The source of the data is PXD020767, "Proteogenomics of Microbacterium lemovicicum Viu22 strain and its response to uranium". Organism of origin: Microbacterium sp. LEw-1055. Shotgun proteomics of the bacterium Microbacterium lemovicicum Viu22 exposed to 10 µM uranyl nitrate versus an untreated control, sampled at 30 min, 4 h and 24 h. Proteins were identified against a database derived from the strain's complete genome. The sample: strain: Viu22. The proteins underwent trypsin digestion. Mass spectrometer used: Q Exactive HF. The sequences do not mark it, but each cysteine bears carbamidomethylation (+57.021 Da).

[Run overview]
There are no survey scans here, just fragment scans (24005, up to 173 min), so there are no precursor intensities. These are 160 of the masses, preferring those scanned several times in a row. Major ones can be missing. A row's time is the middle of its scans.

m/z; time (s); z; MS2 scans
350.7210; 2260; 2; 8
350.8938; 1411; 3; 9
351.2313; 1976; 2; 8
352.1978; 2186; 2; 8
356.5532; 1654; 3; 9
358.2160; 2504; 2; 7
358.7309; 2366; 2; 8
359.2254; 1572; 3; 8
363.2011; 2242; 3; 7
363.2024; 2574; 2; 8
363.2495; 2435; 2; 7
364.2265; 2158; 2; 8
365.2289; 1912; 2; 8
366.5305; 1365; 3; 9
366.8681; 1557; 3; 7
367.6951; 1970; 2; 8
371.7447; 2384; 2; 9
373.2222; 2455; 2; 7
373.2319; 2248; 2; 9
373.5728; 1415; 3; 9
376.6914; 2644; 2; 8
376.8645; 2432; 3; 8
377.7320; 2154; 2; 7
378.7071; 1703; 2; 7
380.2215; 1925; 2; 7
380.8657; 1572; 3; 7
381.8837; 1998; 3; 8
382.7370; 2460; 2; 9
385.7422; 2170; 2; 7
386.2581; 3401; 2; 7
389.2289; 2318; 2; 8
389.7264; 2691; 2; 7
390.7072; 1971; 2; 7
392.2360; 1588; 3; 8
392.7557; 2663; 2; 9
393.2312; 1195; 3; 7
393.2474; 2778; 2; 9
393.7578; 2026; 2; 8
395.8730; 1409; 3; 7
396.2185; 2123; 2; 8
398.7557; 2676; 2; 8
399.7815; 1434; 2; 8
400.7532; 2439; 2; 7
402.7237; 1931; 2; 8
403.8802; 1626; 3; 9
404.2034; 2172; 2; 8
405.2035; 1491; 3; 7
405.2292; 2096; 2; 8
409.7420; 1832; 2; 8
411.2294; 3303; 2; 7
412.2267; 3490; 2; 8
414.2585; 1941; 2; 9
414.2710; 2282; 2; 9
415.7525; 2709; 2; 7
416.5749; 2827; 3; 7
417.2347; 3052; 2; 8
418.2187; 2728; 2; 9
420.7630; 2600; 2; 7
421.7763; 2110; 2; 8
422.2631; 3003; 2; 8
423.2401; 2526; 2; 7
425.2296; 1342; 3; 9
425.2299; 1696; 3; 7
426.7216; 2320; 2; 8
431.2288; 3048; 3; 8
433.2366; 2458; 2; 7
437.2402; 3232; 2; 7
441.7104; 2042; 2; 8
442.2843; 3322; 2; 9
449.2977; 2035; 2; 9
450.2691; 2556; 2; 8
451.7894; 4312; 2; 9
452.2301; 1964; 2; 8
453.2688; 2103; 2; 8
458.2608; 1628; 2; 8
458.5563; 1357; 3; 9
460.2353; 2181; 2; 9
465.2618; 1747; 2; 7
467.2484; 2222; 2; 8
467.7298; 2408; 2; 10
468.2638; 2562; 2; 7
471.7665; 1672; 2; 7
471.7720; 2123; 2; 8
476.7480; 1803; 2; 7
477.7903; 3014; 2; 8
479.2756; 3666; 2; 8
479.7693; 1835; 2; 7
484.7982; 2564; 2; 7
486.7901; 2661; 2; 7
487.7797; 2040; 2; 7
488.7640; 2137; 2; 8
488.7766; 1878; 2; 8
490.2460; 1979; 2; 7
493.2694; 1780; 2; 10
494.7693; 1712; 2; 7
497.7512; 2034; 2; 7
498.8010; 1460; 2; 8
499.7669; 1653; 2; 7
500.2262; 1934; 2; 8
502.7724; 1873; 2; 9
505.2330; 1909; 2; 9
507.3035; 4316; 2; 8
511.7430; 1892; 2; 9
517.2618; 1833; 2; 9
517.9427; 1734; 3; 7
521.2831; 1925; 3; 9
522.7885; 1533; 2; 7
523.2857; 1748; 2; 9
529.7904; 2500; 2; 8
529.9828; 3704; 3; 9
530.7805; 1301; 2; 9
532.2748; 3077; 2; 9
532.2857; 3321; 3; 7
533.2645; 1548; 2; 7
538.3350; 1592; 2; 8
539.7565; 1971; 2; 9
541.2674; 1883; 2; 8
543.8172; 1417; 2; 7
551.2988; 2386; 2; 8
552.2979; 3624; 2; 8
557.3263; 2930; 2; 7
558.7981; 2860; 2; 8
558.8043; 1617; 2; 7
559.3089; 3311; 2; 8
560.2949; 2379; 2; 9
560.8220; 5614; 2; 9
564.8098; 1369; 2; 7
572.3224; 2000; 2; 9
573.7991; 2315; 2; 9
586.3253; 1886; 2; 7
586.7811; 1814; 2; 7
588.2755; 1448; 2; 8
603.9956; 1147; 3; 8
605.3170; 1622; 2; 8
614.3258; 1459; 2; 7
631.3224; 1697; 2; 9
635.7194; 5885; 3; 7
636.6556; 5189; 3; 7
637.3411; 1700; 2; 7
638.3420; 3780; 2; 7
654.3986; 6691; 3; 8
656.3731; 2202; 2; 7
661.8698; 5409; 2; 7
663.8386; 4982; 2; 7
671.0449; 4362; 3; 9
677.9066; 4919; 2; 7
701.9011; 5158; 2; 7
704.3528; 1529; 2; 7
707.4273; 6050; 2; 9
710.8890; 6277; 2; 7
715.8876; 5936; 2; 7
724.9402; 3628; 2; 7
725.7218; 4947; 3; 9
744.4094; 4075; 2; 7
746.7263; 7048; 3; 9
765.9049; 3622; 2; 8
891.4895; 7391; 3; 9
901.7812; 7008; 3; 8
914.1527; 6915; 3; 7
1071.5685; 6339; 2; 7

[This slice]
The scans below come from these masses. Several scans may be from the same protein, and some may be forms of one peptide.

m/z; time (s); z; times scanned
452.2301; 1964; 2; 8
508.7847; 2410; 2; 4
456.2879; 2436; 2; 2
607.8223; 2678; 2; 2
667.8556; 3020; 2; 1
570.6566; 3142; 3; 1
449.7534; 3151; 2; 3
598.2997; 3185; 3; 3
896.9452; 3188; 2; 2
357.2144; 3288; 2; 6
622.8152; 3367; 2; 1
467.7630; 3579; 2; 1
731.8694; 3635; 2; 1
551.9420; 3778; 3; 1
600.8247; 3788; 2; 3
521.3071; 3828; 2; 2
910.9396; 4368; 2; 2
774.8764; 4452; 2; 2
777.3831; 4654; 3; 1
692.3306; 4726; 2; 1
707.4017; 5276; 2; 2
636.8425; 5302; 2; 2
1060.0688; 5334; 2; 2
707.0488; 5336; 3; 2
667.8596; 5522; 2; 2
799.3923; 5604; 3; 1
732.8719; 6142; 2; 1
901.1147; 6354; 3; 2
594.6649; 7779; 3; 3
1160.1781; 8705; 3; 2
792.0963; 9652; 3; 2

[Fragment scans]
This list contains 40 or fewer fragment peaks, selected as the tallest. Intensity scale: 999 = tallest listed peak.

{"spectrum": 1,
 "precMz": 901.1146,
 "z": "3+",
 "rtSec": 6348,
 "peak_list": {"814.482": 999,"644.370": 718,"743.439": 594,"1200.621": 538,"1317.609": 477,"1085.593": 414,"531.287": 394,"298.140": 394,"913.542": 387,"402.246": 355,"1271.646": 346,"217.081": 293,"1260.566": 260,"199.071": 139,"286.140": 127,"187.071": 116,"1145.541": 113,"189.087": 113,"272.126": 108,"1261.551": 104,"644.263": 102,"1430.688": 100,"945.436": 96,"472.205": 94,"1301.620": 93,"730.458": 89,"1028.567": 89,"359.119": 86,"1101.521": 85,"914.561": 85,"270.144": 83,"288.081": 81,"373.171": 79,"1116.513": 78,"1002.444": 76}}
Best match: DTVGESARETVDGLADGDVAVLENLR, probability 0.99
What each peak is: {"814.482": "y7", "644.370": "y5", "743.439": "y6", "1200.621": "y11", "1085.593": "y10", "531.287": "y4", "298.140": "b3-H2O", "913.542": "y8", "402.246": "y3", "1271.646": "y12", "217.081": "b2", "1260.566": "b12", "199.071": "b2-H2O", "286.140": "int. VGE", "187.071": "int. GE", "1145.541": "b11", "189.087": "a2", "272.126": "int. VDG", "1028.567": "y9", "359.119": "int. ADGD", "288.081": "int. DGD", "373.171": "b4"}

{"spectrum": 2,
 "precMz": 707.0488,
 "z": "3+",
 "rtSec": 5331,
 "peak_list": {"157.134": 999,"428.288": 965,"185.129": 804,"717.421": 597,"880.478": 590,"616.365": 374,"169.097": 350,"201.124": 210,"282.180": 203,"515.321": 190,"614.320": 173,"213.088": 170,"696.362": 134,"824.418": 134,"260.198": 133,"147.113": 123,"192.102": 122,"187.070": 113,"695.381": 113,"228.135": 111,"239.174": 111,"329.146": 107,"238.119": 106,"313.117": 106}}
Best match: ALVDNTVQVADIYTTSPALK, probability 0.90
What each peak is: {"157.134": "a2", "428.288": "y4", "185.129": "b2", "717.421": "y7", "880.478": "y8", "616.365": "y6", "169.097": "int. PA", "201.124": "int. TV", "282.180": "int. PAL", "515.321": "y5", "614.320": "b6", "696.362": "b7-NH3", "824.418": "b8-NH3", "260.198": "y2", "147.113": "y1", "187.070": "int. AD", "695.381": "b7-H2O", "228.135": "int. VQ", "329.146": "int. VDN"}

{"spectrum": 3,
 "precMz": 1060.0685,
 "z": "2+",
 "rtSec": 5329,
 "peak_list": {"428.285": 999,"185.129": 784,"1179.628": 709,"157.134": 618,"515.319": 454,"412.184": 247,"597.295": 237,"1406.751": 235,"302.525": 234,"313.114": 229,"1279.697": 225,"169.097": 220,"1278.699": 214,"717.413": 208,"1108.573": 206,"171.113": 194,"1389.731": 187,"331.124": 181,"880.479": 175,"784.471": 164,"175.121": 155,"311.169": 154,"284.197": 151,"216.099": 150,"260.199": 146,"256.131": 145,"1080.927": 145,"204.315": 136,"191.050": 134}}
Same neutral mass as scan 2, at another charge and at about the same time. The peaks in common include scan 2's b2, y2, y4, y5, y7 and y8.
Best match: ALVDNTVQVADIYTTSPALK, probability 0.99
What each peak is: {"428.285": "y4", "185.129": "b2", "1179.628": "y11", "157.134": "a2", "515.319": "y5", "1406.751": "y13", "313.114": "int. DNT-H2O", "1279.697": "y12 iso1", "169.097": "int. PA", "1278.699": "y12", "717.413": "y7", "171.113": "int. VA", "1389.731": "y13-NH3", "331.124": "int. DNT", "880.479": "y8", "284.197": "b3", "216.099": "int. NT", "260.199": "y2", "256.131": "int. SPA"}

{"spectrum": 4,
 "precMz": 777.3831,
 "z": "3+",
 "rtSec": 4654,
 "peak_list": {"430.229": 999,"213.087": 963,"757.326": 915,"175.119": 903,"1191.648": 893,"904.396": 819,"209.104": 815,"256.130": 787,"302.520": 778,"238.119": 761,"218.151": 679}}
Best match: HAEQAYGFAEVGQTIINAPDAK, probability 0.60
From: Kojibiose phosphorylase (MTE01_11550, A0A4Y3QM32, Microbacterium testaceum), if the peptide is right
What each peak is: {"430.229": "y4", "213.087": "int. PD", "757.326": "b7", "904.396": "b8", "209.104": "b2", "218.151": "y2"}

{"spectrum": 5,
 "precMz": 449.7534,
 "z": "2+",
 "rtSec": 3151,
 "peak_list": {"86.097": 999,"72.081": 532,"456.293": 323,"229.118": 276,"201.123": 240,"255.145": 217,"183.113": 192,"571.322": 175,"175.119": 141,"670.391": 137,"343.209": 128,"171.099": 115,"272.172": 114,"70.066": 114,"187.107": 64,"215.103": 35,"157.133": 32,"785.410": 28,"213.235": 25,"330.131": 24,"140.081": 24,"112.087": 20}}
Best match: LDVDLAPR, probability 0.99
What each peak is: {"86.097": "L/I immonium", "72.081": "V immonium", "456.293": "y4", "229.118": "b2", "201.123": "a2", "255.145": "y2-NH3", "571.322": "y5", "175.119": "y1", "670.391": "y6", "343.209": "y3", "272.172": "y2", "70.066": "P immonium", "187.107": "int. DV-CO", "215.103": "int. DV", "785.410": "y7", "330.131": "int. DVD", "112.087": "R-NH3 immonium"}

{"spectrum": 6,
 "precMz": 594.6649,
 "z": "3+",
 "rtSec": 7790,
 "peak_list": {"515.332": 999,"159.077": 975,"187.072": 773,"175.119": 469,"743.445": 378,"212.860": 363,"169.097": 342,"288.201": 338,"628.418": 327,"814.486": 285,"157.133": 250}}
Best match: DAATSGIPAALADLGALVR, probability 0.90
What each peak is: {"515.332": "y5", "159.077": "a2", "187.072": "b2", "175.119": "y1", "743.445": "y7", "169.097": "int. PA", "628.418": "y6", "814.486": "y8"}

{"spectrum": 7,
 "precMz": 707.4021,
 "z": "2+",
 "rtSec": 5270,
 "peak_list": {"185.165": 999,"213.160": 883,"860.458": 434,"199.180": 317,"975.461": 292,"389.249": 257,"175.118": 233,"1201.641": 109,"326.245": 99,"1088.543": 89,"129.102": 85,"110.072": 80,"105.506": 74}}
Best match: IVLIDGAEVDLTR, probability 0.99
What each peak is: {"185.165": "a2", "213.160": "b2", "860.458": "y8", "975.461": "y9", "389.249": "y3", "175.118": "y1", "1201.641": "y11", "326.245": "b3", "1088.543": "y10"}

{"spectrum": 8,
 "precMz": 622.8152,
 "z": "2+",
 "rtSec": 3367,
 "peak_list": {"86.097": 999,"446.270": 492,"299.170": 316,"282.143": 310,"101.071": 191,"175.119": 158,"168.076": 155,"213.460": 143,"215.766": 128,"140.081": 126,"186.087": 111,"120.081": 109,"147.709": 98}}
Best match: QGLQDAADALSR, probability 0.90
What each peak is: {"86.097": "L/I immonium", "446.270": "y4", "299.170": "b3", "282.143": "b3-NH3", "101.071": "a1", "175.119": "y1", "168.076": "b2-H2O", "186.087": "b2"}

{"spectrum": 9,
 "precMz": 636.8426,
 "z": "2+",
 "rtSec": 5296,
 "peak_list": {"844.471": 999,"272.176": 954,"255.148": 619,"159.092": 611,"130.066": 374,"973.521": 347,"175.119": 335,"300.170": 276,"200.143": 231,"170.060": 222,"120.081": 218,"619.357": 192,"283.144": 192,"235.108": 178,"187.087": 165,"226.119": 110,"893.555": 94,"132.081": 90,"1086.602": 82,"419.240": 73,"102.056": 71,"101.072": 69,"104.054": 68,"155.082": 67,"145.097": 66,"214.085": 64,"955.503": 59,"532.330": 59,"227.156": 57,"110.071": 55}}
Best match: WLEPQSLMLR, probability 0.99
From: Argininosuccinate synthase (argG, A0A147F572, Microbacterium testaceum)
What each peak is: {"844.471": "y7", "272.176": "a2", "159.092": "W immonium", "973.521": "y8", "175.119": "y1", "300.170": "b2", "619.357": "y5", "226.119": "int. PQ", "1086.602": "y9", "419.240": "y3", "102.056": "E immonium", "101.072": "Q immonium", "104.054": "M immonium", "955.503": "y8-H2O", "532.330": "y4"}

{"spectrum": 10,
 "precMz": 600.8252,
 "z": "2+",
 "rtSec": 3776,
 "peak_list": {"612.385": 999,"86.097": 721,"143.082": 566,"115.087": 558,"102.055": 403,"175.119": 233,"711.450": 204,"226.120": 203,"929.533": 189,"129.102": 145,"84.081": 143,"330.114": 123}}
Best match: AAESMVPQVLR, probability 0.99
What each peak is: {"612.385": "y5", "86.097": "L/I immonium", "143.082": "b2", "115.087": "a2", "102.055": "E immonium", "175.119": "y1", "711.450": "y6", "226.120": "int. PQ", "929.533": "y8"}

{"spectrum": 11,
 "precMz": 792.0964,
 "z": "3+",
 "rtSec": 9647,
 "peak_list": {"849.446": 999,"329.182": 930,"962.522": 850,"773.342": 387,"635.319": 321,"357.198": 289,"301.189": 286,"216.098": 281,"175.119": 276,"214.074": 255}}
Best match: LSGAIPMGVTATDVVLTITDMLR, probability 0.60
What each peak is: {"849.446": "y7", "329.182": "b4", "962.522": "y8", "635.319": "y5", "301.189": "a4", "216.098": "int. SGA", "175.119": "y1"}

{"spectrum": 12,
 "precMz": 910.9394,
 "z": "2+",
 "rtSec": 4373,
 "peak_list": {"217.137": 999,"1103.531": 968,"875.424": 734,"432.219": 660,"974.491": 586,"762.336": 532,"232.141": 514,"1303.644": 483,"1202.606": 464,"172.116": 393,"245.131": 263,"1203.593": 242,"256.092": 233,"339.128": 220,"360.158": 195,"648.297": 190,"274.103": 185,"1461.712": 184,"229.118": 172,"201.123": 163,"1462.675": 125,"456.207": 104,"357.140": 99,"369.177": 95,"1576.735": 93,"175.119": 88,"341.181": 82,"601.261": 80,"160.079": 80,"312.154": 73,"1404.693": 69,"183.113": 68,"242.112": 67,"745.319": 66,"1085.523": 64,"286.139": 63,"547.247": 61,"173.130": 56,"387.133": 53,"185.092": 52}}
Best match: MLDGTTVEVLNTDAEGR, probability 0.99
What each peak is: {"217.137": "a2", "1103.531": "y10", "875.424": "y8", "432.219": "y4", "974.491": "y9", "762.336": "y7", "232.141": "y2", "1303.644": "y12", "1202.606": "y11", "245.131": "b2", "256.092": "int. DGT-H2O", "360.158": "b3", "648.297": "y6", "274.103": "int. DGT", "1461.712": "y14", "229.118": "int. LD", "201.123": "int. TV", "1576.735": "y15", "175.119": "y1", "601.261": "b6-H2O", "1404.693": "y13", "183.113": "int. TV-H2O", "745.319": "y7-NH3", "1085.523": "y10-H2O", "286.139": "int. LDG", "547.247": "y5", "173.130": "int. TV-CO"}

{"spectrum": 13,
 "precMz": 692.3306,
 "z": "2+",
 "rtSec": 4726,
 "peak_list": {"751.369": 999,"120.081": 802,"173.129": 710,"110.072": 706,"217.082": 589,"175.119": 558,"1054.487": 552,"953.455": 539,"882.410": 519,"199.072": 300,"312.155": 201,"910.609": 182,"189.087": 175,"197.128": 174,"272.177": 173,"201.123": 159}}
Best match: DTLTAMGGYLGER, probability 0.99
What each peak is: {"751.369": "y7", "217.082": "b2", "175.119": "y1", "1054.487": "y10", "953.455": "y9", "882.410": "y8", "199.072": "b2-H2O", "312.155": "b3-H2O", "189.087": "a2"}

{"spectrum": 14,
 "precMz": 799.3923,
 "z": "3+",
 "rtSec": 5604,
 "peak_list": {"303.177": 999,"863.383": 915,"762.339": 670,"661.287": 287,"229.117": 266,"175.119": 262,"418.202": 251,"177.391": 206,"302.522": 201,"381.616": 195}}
Best match: VKELVEDIDFTMLTTQDDAGR, probability 0.90
What each peak is: {"303.177": "y3", "863.383": "y8", "762.339": "y7", "661.287": "y6", "229.117": "int. VE", "175.119": "y1", "418.202": "y4"}

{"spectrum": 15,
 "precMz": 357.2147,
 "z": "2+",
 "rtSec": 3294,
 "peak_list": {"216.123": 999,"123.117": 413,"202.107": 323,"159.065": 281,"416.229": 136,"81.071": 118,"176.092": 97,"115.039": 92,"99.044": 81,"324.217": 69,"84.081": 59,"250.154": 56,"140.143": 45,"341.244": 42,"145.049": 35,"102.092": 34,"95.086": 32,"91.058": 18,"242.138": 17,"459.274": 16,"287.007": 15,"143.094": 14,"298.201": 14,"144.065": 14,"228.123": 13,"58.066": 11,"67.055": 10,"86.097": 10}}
Best match: unassigned

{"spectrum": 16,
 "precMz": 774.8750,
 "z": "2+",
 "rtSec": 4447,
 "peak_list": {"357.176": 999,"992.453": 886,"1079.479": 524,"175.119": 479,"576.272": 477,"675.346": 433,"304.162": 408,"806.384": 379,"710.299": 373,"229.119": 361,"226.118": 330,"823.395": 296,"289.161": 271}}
Best match: VEQLSWMVSAENR, probability 0.99
What each peak is: {"357.176": "b3", "992.453": "y8", "1079.479": "y9", "175.119": "y1", "576.272": "y5", "675.346": "y6", "806.384": "y7", "229.119": "b2", "289.161": "y2"}

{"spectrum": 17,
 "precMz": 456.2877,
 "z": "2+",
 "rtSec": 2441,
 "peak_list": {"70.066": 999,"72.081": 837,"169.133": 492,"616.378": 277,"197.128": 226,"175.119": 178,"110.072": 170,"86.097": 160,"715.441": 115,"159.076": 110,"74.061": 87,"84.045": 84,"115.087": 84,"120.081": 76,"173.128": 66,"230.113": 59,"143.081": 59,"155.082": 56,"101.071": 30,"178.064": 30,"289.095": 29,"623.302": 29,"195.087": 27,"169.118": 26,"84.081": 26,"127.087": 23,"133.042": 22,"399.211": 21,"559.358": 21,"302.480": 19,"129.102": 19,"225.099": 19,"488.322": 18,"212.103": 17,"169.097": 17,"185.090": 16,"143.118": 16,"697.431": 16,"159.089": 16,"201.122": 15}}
Best match: VPVGATLVR, probability 0.99
From: anthranilate synthase (phzE1, A0A4Y3QI58, Microbacterium testaceum)
What each peak is: {"70.066": "P immonium", "72.081": "V immonium", "169.133": "a2", "616.378": "y6", "197.128": "b2", "175.119": "y1", "86.097": "L/I immonium", "715.441": "y7", "74.061": "T immonium", "230.113": "int. GAT", "559.358": "y5", "488.322": "y4", "212.103": "int. GAT-H2O", "697.431": "y7-H2O"}

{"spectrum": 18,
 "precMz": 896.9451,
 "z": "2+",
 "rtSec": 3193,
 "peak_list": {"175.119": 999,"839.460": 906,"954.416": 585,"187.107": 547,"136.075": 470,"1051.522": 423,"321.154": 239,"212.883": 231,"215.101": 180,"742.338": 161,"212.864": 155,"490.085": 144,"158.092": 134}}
Best match: DVQQDRPDSTLSLYR, probability 0.90
What each peak is: {"175.119": "y1", "839.460": "y7", "954.416": "b8", "187.107": "a2", "136.075": "Y immonium", "1051.522": "y9", "321.154": "y2-NH3", "215.101": "b2", "742.338": "b6", "158.092": "y1-NH3"}

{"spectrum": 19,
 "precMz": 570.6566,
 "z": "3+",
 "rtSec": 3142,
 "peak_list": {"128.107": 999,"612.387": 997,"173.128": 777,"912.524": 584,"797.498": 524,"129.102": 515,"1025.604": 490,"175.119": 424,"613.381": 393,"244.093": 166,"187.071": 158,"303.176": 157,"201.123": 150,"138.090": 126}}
Best match: VTGGEQLLDGKPVLQR, probability 0.90
What each peak is: {"612.387": "y5", "173.128": "a2", "912.524": "y8", "797.498": "y7", "1025.604": "y9", "175.119": "y1", "244.093": "int. GGE", "187.071": "int. GE", "303.176": "y2", "201.123": "b2"}

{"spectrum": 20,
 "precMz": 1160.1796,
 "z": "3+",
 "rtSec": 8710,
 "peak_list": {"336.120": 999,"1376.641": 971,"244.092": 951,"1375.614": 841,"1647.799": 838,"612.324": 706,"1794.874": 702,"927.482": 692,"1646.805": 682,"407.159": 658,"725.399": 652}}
Best match: DAGYDVSDYCDVDPLFGTLADFDAMLAASHAR, probability 0.60
What each peak is: {"336.120": "int. GYD", "244.092": "b3", "1647.799": "y16 iso1", "612.324": "y6", "927.482": "y9", "1646.805": "y16", "407.159": "b4", "725.399": "y7"}

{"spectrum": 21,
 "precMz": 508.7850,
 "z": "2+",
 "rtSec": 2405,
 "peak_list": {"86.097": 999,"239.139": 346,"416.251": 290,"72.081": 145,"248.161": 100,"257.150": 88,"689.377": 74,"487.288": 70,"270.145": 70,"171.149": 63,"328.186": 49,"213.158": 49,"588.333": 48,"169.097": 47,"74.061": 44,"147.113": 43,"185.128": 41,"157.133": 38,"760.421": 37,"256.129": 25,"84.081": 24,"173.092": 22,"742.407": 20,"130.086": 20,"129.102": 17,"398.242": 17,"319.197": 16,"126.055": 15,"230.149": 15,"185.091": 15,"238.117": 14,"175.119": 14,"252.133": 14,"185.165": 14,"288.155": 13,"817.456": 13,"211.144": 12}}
Best match: [+42.0106]-TIATTAPATK, probability 0.99
What each peak is: {"86.097": "L/I immonium", "239.139": "b2-H2O", "416.251": "y4", "248.161": "y2", "257.150": "b2", "689.377": "y7", "487.288": "y5", "270.145": "int. TAP", "328.186": "b3", "588.333": "y6", "169.097": "int. AP", "74.061": "T immonium", "147.113": "y1", "185.128": "int. IA", "157.133": "int. IA-CO", "760.421": "y8", "84.081": "K-NH3 immonium", "173.092": "int. AT", "742.407": "y8-H2O", "130.086": "y1-NH3", "129.102": "y1-H2O", "398.242": "y4-H2O", "319.197": "y3", "230.149": "y2-H2O", "252.133": "int. TAP-H2O"}

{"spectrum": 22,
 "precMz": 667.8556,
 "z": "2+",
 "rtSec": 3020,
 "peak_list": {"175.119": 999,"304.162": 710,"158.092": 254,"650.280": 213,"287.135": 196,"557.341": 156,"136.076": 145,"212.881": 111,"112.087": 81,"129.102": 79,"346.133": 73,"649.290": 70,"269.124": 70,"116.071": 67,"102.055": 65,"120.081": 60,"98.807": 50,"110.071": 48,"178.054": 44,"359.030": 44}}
Best match: no peptide assigned

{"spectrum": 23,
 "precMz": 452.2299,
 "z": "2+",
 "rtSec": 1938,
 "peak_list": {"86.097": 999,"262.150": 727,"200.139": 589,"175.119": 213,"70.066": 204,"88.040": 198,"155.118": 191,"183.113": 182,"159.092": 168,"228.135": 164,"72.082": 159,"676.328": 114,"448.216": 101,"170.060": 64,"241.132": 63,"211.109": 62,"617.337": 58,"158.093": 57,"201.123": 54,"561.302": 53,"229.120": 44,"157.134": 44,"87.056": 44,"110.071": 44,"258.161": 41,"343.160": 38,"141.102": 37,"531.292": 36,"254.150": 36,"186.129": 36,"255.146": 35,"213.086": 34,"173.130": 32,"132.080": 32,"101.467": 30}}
Best match: NLDIADSR, probability 0.99
From: Argininosuccinate synthase (argG, A0A147F572, Microbacterium testaceum)
What each peak is: {"86.097": "L/I immonium", "262.150": "y2", "200.139": "a2", "175.119": "y1", "88.040": "D immonium", "228.135": "b2", "676.328": "y6", "448.216": "y4", "211.109": "b2-NH3", "158.093": "y1-NH3", "201.123": "int. LD-CO", "561.302": "y5", "229.120": "int. LD", "87.056": "a1", "343.160": "b3"}

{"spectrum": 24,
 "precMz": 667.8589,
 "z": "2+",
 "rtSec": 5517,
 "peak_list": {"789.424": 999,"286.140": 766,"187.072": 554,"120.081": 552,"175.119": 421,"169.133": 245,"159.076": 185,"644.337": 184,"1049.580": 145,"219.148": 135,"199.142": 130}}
Best match: GEVFIPVAAFER, probability 0.90
From: a variant or close relative of DNA ligase (ligA, A0A2T7VMY4, Microbacterium testaceum)
What each peak is: {"789.424": "y7", "286.140": "b3", "187.072": "b2", "120.081": "F immonium", "175.119": "y1", "159.076": "a2", "1049.580": "y9"}

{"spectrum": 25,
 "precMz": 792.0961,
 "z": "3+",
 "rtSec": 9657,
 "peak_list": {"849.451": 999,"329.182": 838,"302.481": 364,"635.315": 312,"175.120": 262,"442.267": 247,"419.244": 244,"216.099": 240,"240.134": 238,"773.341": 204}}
Best match: LSGAIPMGVTATDVVLTITDMLR, probability 0.90
What each peak is: {"849.451": "y7", "329.182": "b4", "635.315": "y5", "175.120": "y1", "442.267": "b5", "419.244": "y3", "216.099": "int. SGA", "240.134": "b3-H2O"}

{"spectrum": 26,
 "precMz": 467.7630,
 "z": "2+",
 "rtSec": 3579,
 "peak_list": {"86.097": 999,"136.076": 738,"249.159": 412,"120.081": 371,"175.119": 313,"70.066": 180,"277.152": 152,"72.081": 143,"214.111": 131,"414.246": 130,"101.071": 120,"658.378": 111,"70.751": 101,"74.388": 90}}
Best match: YLMLPAAR, probability 0.90
From: Kojibiose phosphorylase (MTE01_11550, A0A4Y3QM32, Microbacterium testaceum)
What each peak is: {"86.097": "L/I immonium", "136.076": "Y immonium", "249.159": "a2", "175.119": "y1", "70.066": "P immonium", "277.152": "b2", "414.246": "y4", "658.378": "y6"}

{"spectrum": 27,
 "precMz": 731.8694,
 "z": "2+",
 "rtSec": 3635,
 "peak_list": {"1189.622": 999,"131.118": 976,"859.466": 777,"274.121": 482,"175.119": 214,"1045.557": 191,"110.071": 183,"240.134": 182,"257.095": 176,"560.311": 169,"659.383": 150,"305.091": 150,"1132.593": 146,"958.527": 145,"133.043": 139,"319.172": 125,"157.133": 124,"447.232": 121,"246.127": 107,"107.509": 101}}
Best match: LCGSSVEAVIQGSR, probability 0.99
What each peak is: {"1189.622": "y12", "859.466": "y8", "274.121": "b2", "175.119": "y1", "1045.557": "y10", "560.311": "y5", "659.383": "y6", "305.091": "int. CGS", "1132.593": "y11", "958.527": "y9", "133.043": "C(cam) immonium", "319.172": "y3", "447.232": "y4", "246.127": "a2"}

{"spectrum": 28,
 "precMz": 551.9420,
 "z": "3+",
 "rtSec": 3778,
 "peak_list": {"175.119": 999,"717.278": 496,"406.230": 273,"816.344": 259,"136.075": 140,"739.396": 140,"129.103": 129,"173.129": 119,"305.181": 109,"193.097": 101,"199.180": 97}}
Best match: DTNRDDVVGYITGTK, probability 0.90
What each peak is: {"717.278": "b6", "406.230": "y4", "816.344": "b7", "136.075": "Y immonium", "739.396": "y7", "129.103": "y1-H2O", "305.181": "y3"}

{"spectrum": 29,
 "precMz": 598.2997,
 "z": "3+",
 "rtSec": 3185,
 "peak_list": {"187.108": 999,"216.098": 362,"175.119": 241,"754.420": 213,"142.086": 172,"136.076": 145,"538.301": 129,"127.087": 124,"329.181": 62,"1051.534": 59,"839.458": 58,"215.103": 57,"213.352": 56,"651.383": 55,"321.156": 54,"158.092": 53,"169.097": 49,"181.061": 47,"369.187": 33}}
Same neutral mass as scan 18, at another charge and at about the same time. Shared peaks include scan 18's b2, y1, y7 and y9.
Best match: DVQQDRPDSTLSLYR, probability 0.90
What each peak is: {"187.108": "a2", "175.119": "y1", "136.076": "Y immonium", "538.301": "y4", "1051.534": "y9", "839.458": "y7", "215.103": "b2", "651.383": "y5", "321.156": "y2-NH3", "158.092": "y1-NH3", "369.187": "int. DRP"}

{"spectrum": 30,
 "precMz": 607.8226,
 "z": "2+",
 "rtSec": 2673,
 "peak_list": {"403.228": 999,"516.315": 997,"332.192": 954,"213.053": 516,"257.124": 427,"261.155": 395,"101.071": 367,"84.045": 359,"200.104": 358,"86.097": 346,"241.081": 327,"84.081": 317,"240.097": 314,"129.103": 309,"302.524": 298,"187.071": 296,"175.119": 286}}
Best match: EGAQEAILAAGGK, probability 0.80 or EGAQEAIIAAGGK, probability 0.10
The I/L forms fit the peaks equally well.
From: DNA ligase (ligA, A0A2T7VMY4, Microbacterium testaceum)
What each peak is (best match): {"403.228": "y5", "516.315": "y6", "332.192": "y4", "257.124": "int. GAQ", "261.155": "y3", "101.071": "Q immonium", "84.045": "E-H2O immonium", "200.104": "int. AQ", "86.097": "L/I immonium", "84.081": "K-NH3 immonium", "240.097": "b3-H2O", "129.103": "y1-H2O", "187.071": "b2"}

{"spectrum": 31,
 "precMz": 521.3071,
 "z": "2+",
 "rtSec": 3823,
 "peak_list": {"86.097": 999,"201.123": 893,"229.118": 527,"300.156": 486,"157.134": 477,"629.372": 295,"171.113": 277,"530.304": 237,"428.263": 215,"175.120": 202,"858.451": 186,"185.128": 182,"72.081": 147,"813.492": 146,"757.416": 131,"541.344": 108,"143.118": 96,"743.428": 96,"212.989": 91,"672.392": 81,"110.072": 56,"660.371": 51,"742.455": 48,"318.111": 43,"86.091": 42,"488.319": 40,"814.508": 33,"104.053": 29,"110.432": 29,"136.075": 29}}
Best match: DIAIVGQGLR, probability 0.99
What each peak is: {"86.097": "L/I immonium", "201.123": "a2", "229.118": "b2", "300.156": "b3", "157.134": "int. IA-CO", "629.372": "y6", "171.113": "int. GL", "530.304": "y5", "175.120": "y1", "185.128": "int. IA", "72.081": "V immonium", "813.492": "y8", "143.118": "int. GL-CO", "742.455": "y7"}

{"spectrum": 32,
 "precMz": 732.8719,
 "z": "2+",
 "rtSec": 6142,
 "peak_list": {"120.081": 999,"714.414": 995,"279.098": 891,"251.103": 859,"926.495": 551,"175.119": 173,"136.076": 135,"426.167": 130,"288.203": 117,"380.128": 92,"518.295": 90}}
Best match: DYFLPDPVTELR, probability 0.99
What each peak is: {"120.081": "F immonium", "714.414": "y6", "279.098": "b2", "251.103": "a2", "926.495": "y8", "175.119": "y1", "136.076": "Y immonium", "426.167": "b3", "288.203": "y2", "518.295": "y4"}

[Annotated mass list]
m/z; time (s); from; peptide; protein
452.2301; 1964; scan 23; NLDIADSR; argG
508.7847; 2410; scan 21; [+42.0106]-TIATTAPATK; -
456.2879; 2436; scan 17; VPVGATLVR; phzE1
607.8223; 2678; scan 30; EGAQEAILAAGGK (I or L uncertain); ligA
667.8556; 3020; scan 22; unknown; -
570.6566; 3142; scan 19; VTGGEQLLDGKPVLQR; -
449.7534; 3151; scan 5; LDVDLAPR; -
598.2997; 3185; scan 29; DVQQDRPDSTLSLYR; -
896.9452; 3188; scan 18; DVQQDRPDSTLSLYR; -
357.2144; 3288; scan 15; unknown; -
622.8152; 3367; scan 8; QGLQDAADALSR; -
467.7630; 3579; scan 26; YLMLPAAR; Kojibiose phosphorylase (A0A4Y3QM32)
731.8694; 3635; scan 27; LCGSSVEAVIQGSR; -
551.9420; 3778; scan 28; DTNRDDVVGYITGTK; -
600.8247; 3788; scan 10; AAESMVPQVLR; -
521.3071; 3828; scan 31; DIAIVGQGLR; -
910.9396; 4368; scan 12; MLDGTTVEVLNTDAEGR; -
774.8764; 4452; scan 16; VEQLSWMVSAENR; -
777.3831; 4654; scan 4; HAEQAYGFAEVGQTIINAPDAK (uncertain); Kojibiose phosphorylase (A0A4Y3QM32), if the peptide is right
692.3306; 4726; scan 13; DTLTAMGGYLGER; -
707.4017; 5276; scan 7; IVLIDGAEVDLTR; -
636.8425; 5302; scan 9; WLEPQSLMLR; argG
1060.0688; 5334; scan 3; ALVDNTVQVADIYTTSPALK; -
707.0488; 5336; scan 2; ALVDNTVQVADIYTTSPALK; -
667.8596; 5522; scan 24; GEVFIPVAAFER; a variant or close relative of ligA
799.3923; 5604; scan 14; VKELVEDIDFTMLTTQDDAGR; -
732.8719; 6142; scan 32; DYFLPDPVTELR; -
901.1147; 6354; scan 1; DTVGESARETVDGLADGDVAVLENLR; -
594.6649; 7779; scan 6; DAATSGIPAALADLGALVR; -
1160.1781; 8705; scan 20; DAGYDVSDYCDVDPLFGTLADFDAMLAASHAR (uncertain); -
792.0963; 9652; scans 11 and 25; LSGAIPMGVTATDVVLTITDMLR; -

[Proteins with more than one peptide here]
- Scans 9 and 23: 2 peptides of Argininosuccinate synthase (argG, A0A147F572, Microbacterium testaceum). These scans cover residues 336-345 and 410-417 of its 480 residues.
- Scans 24 and 30: 2 peptides of DNA ligase (ligA, A0A2T7VMY4, Microbacterium testaceum) or of its close relatives.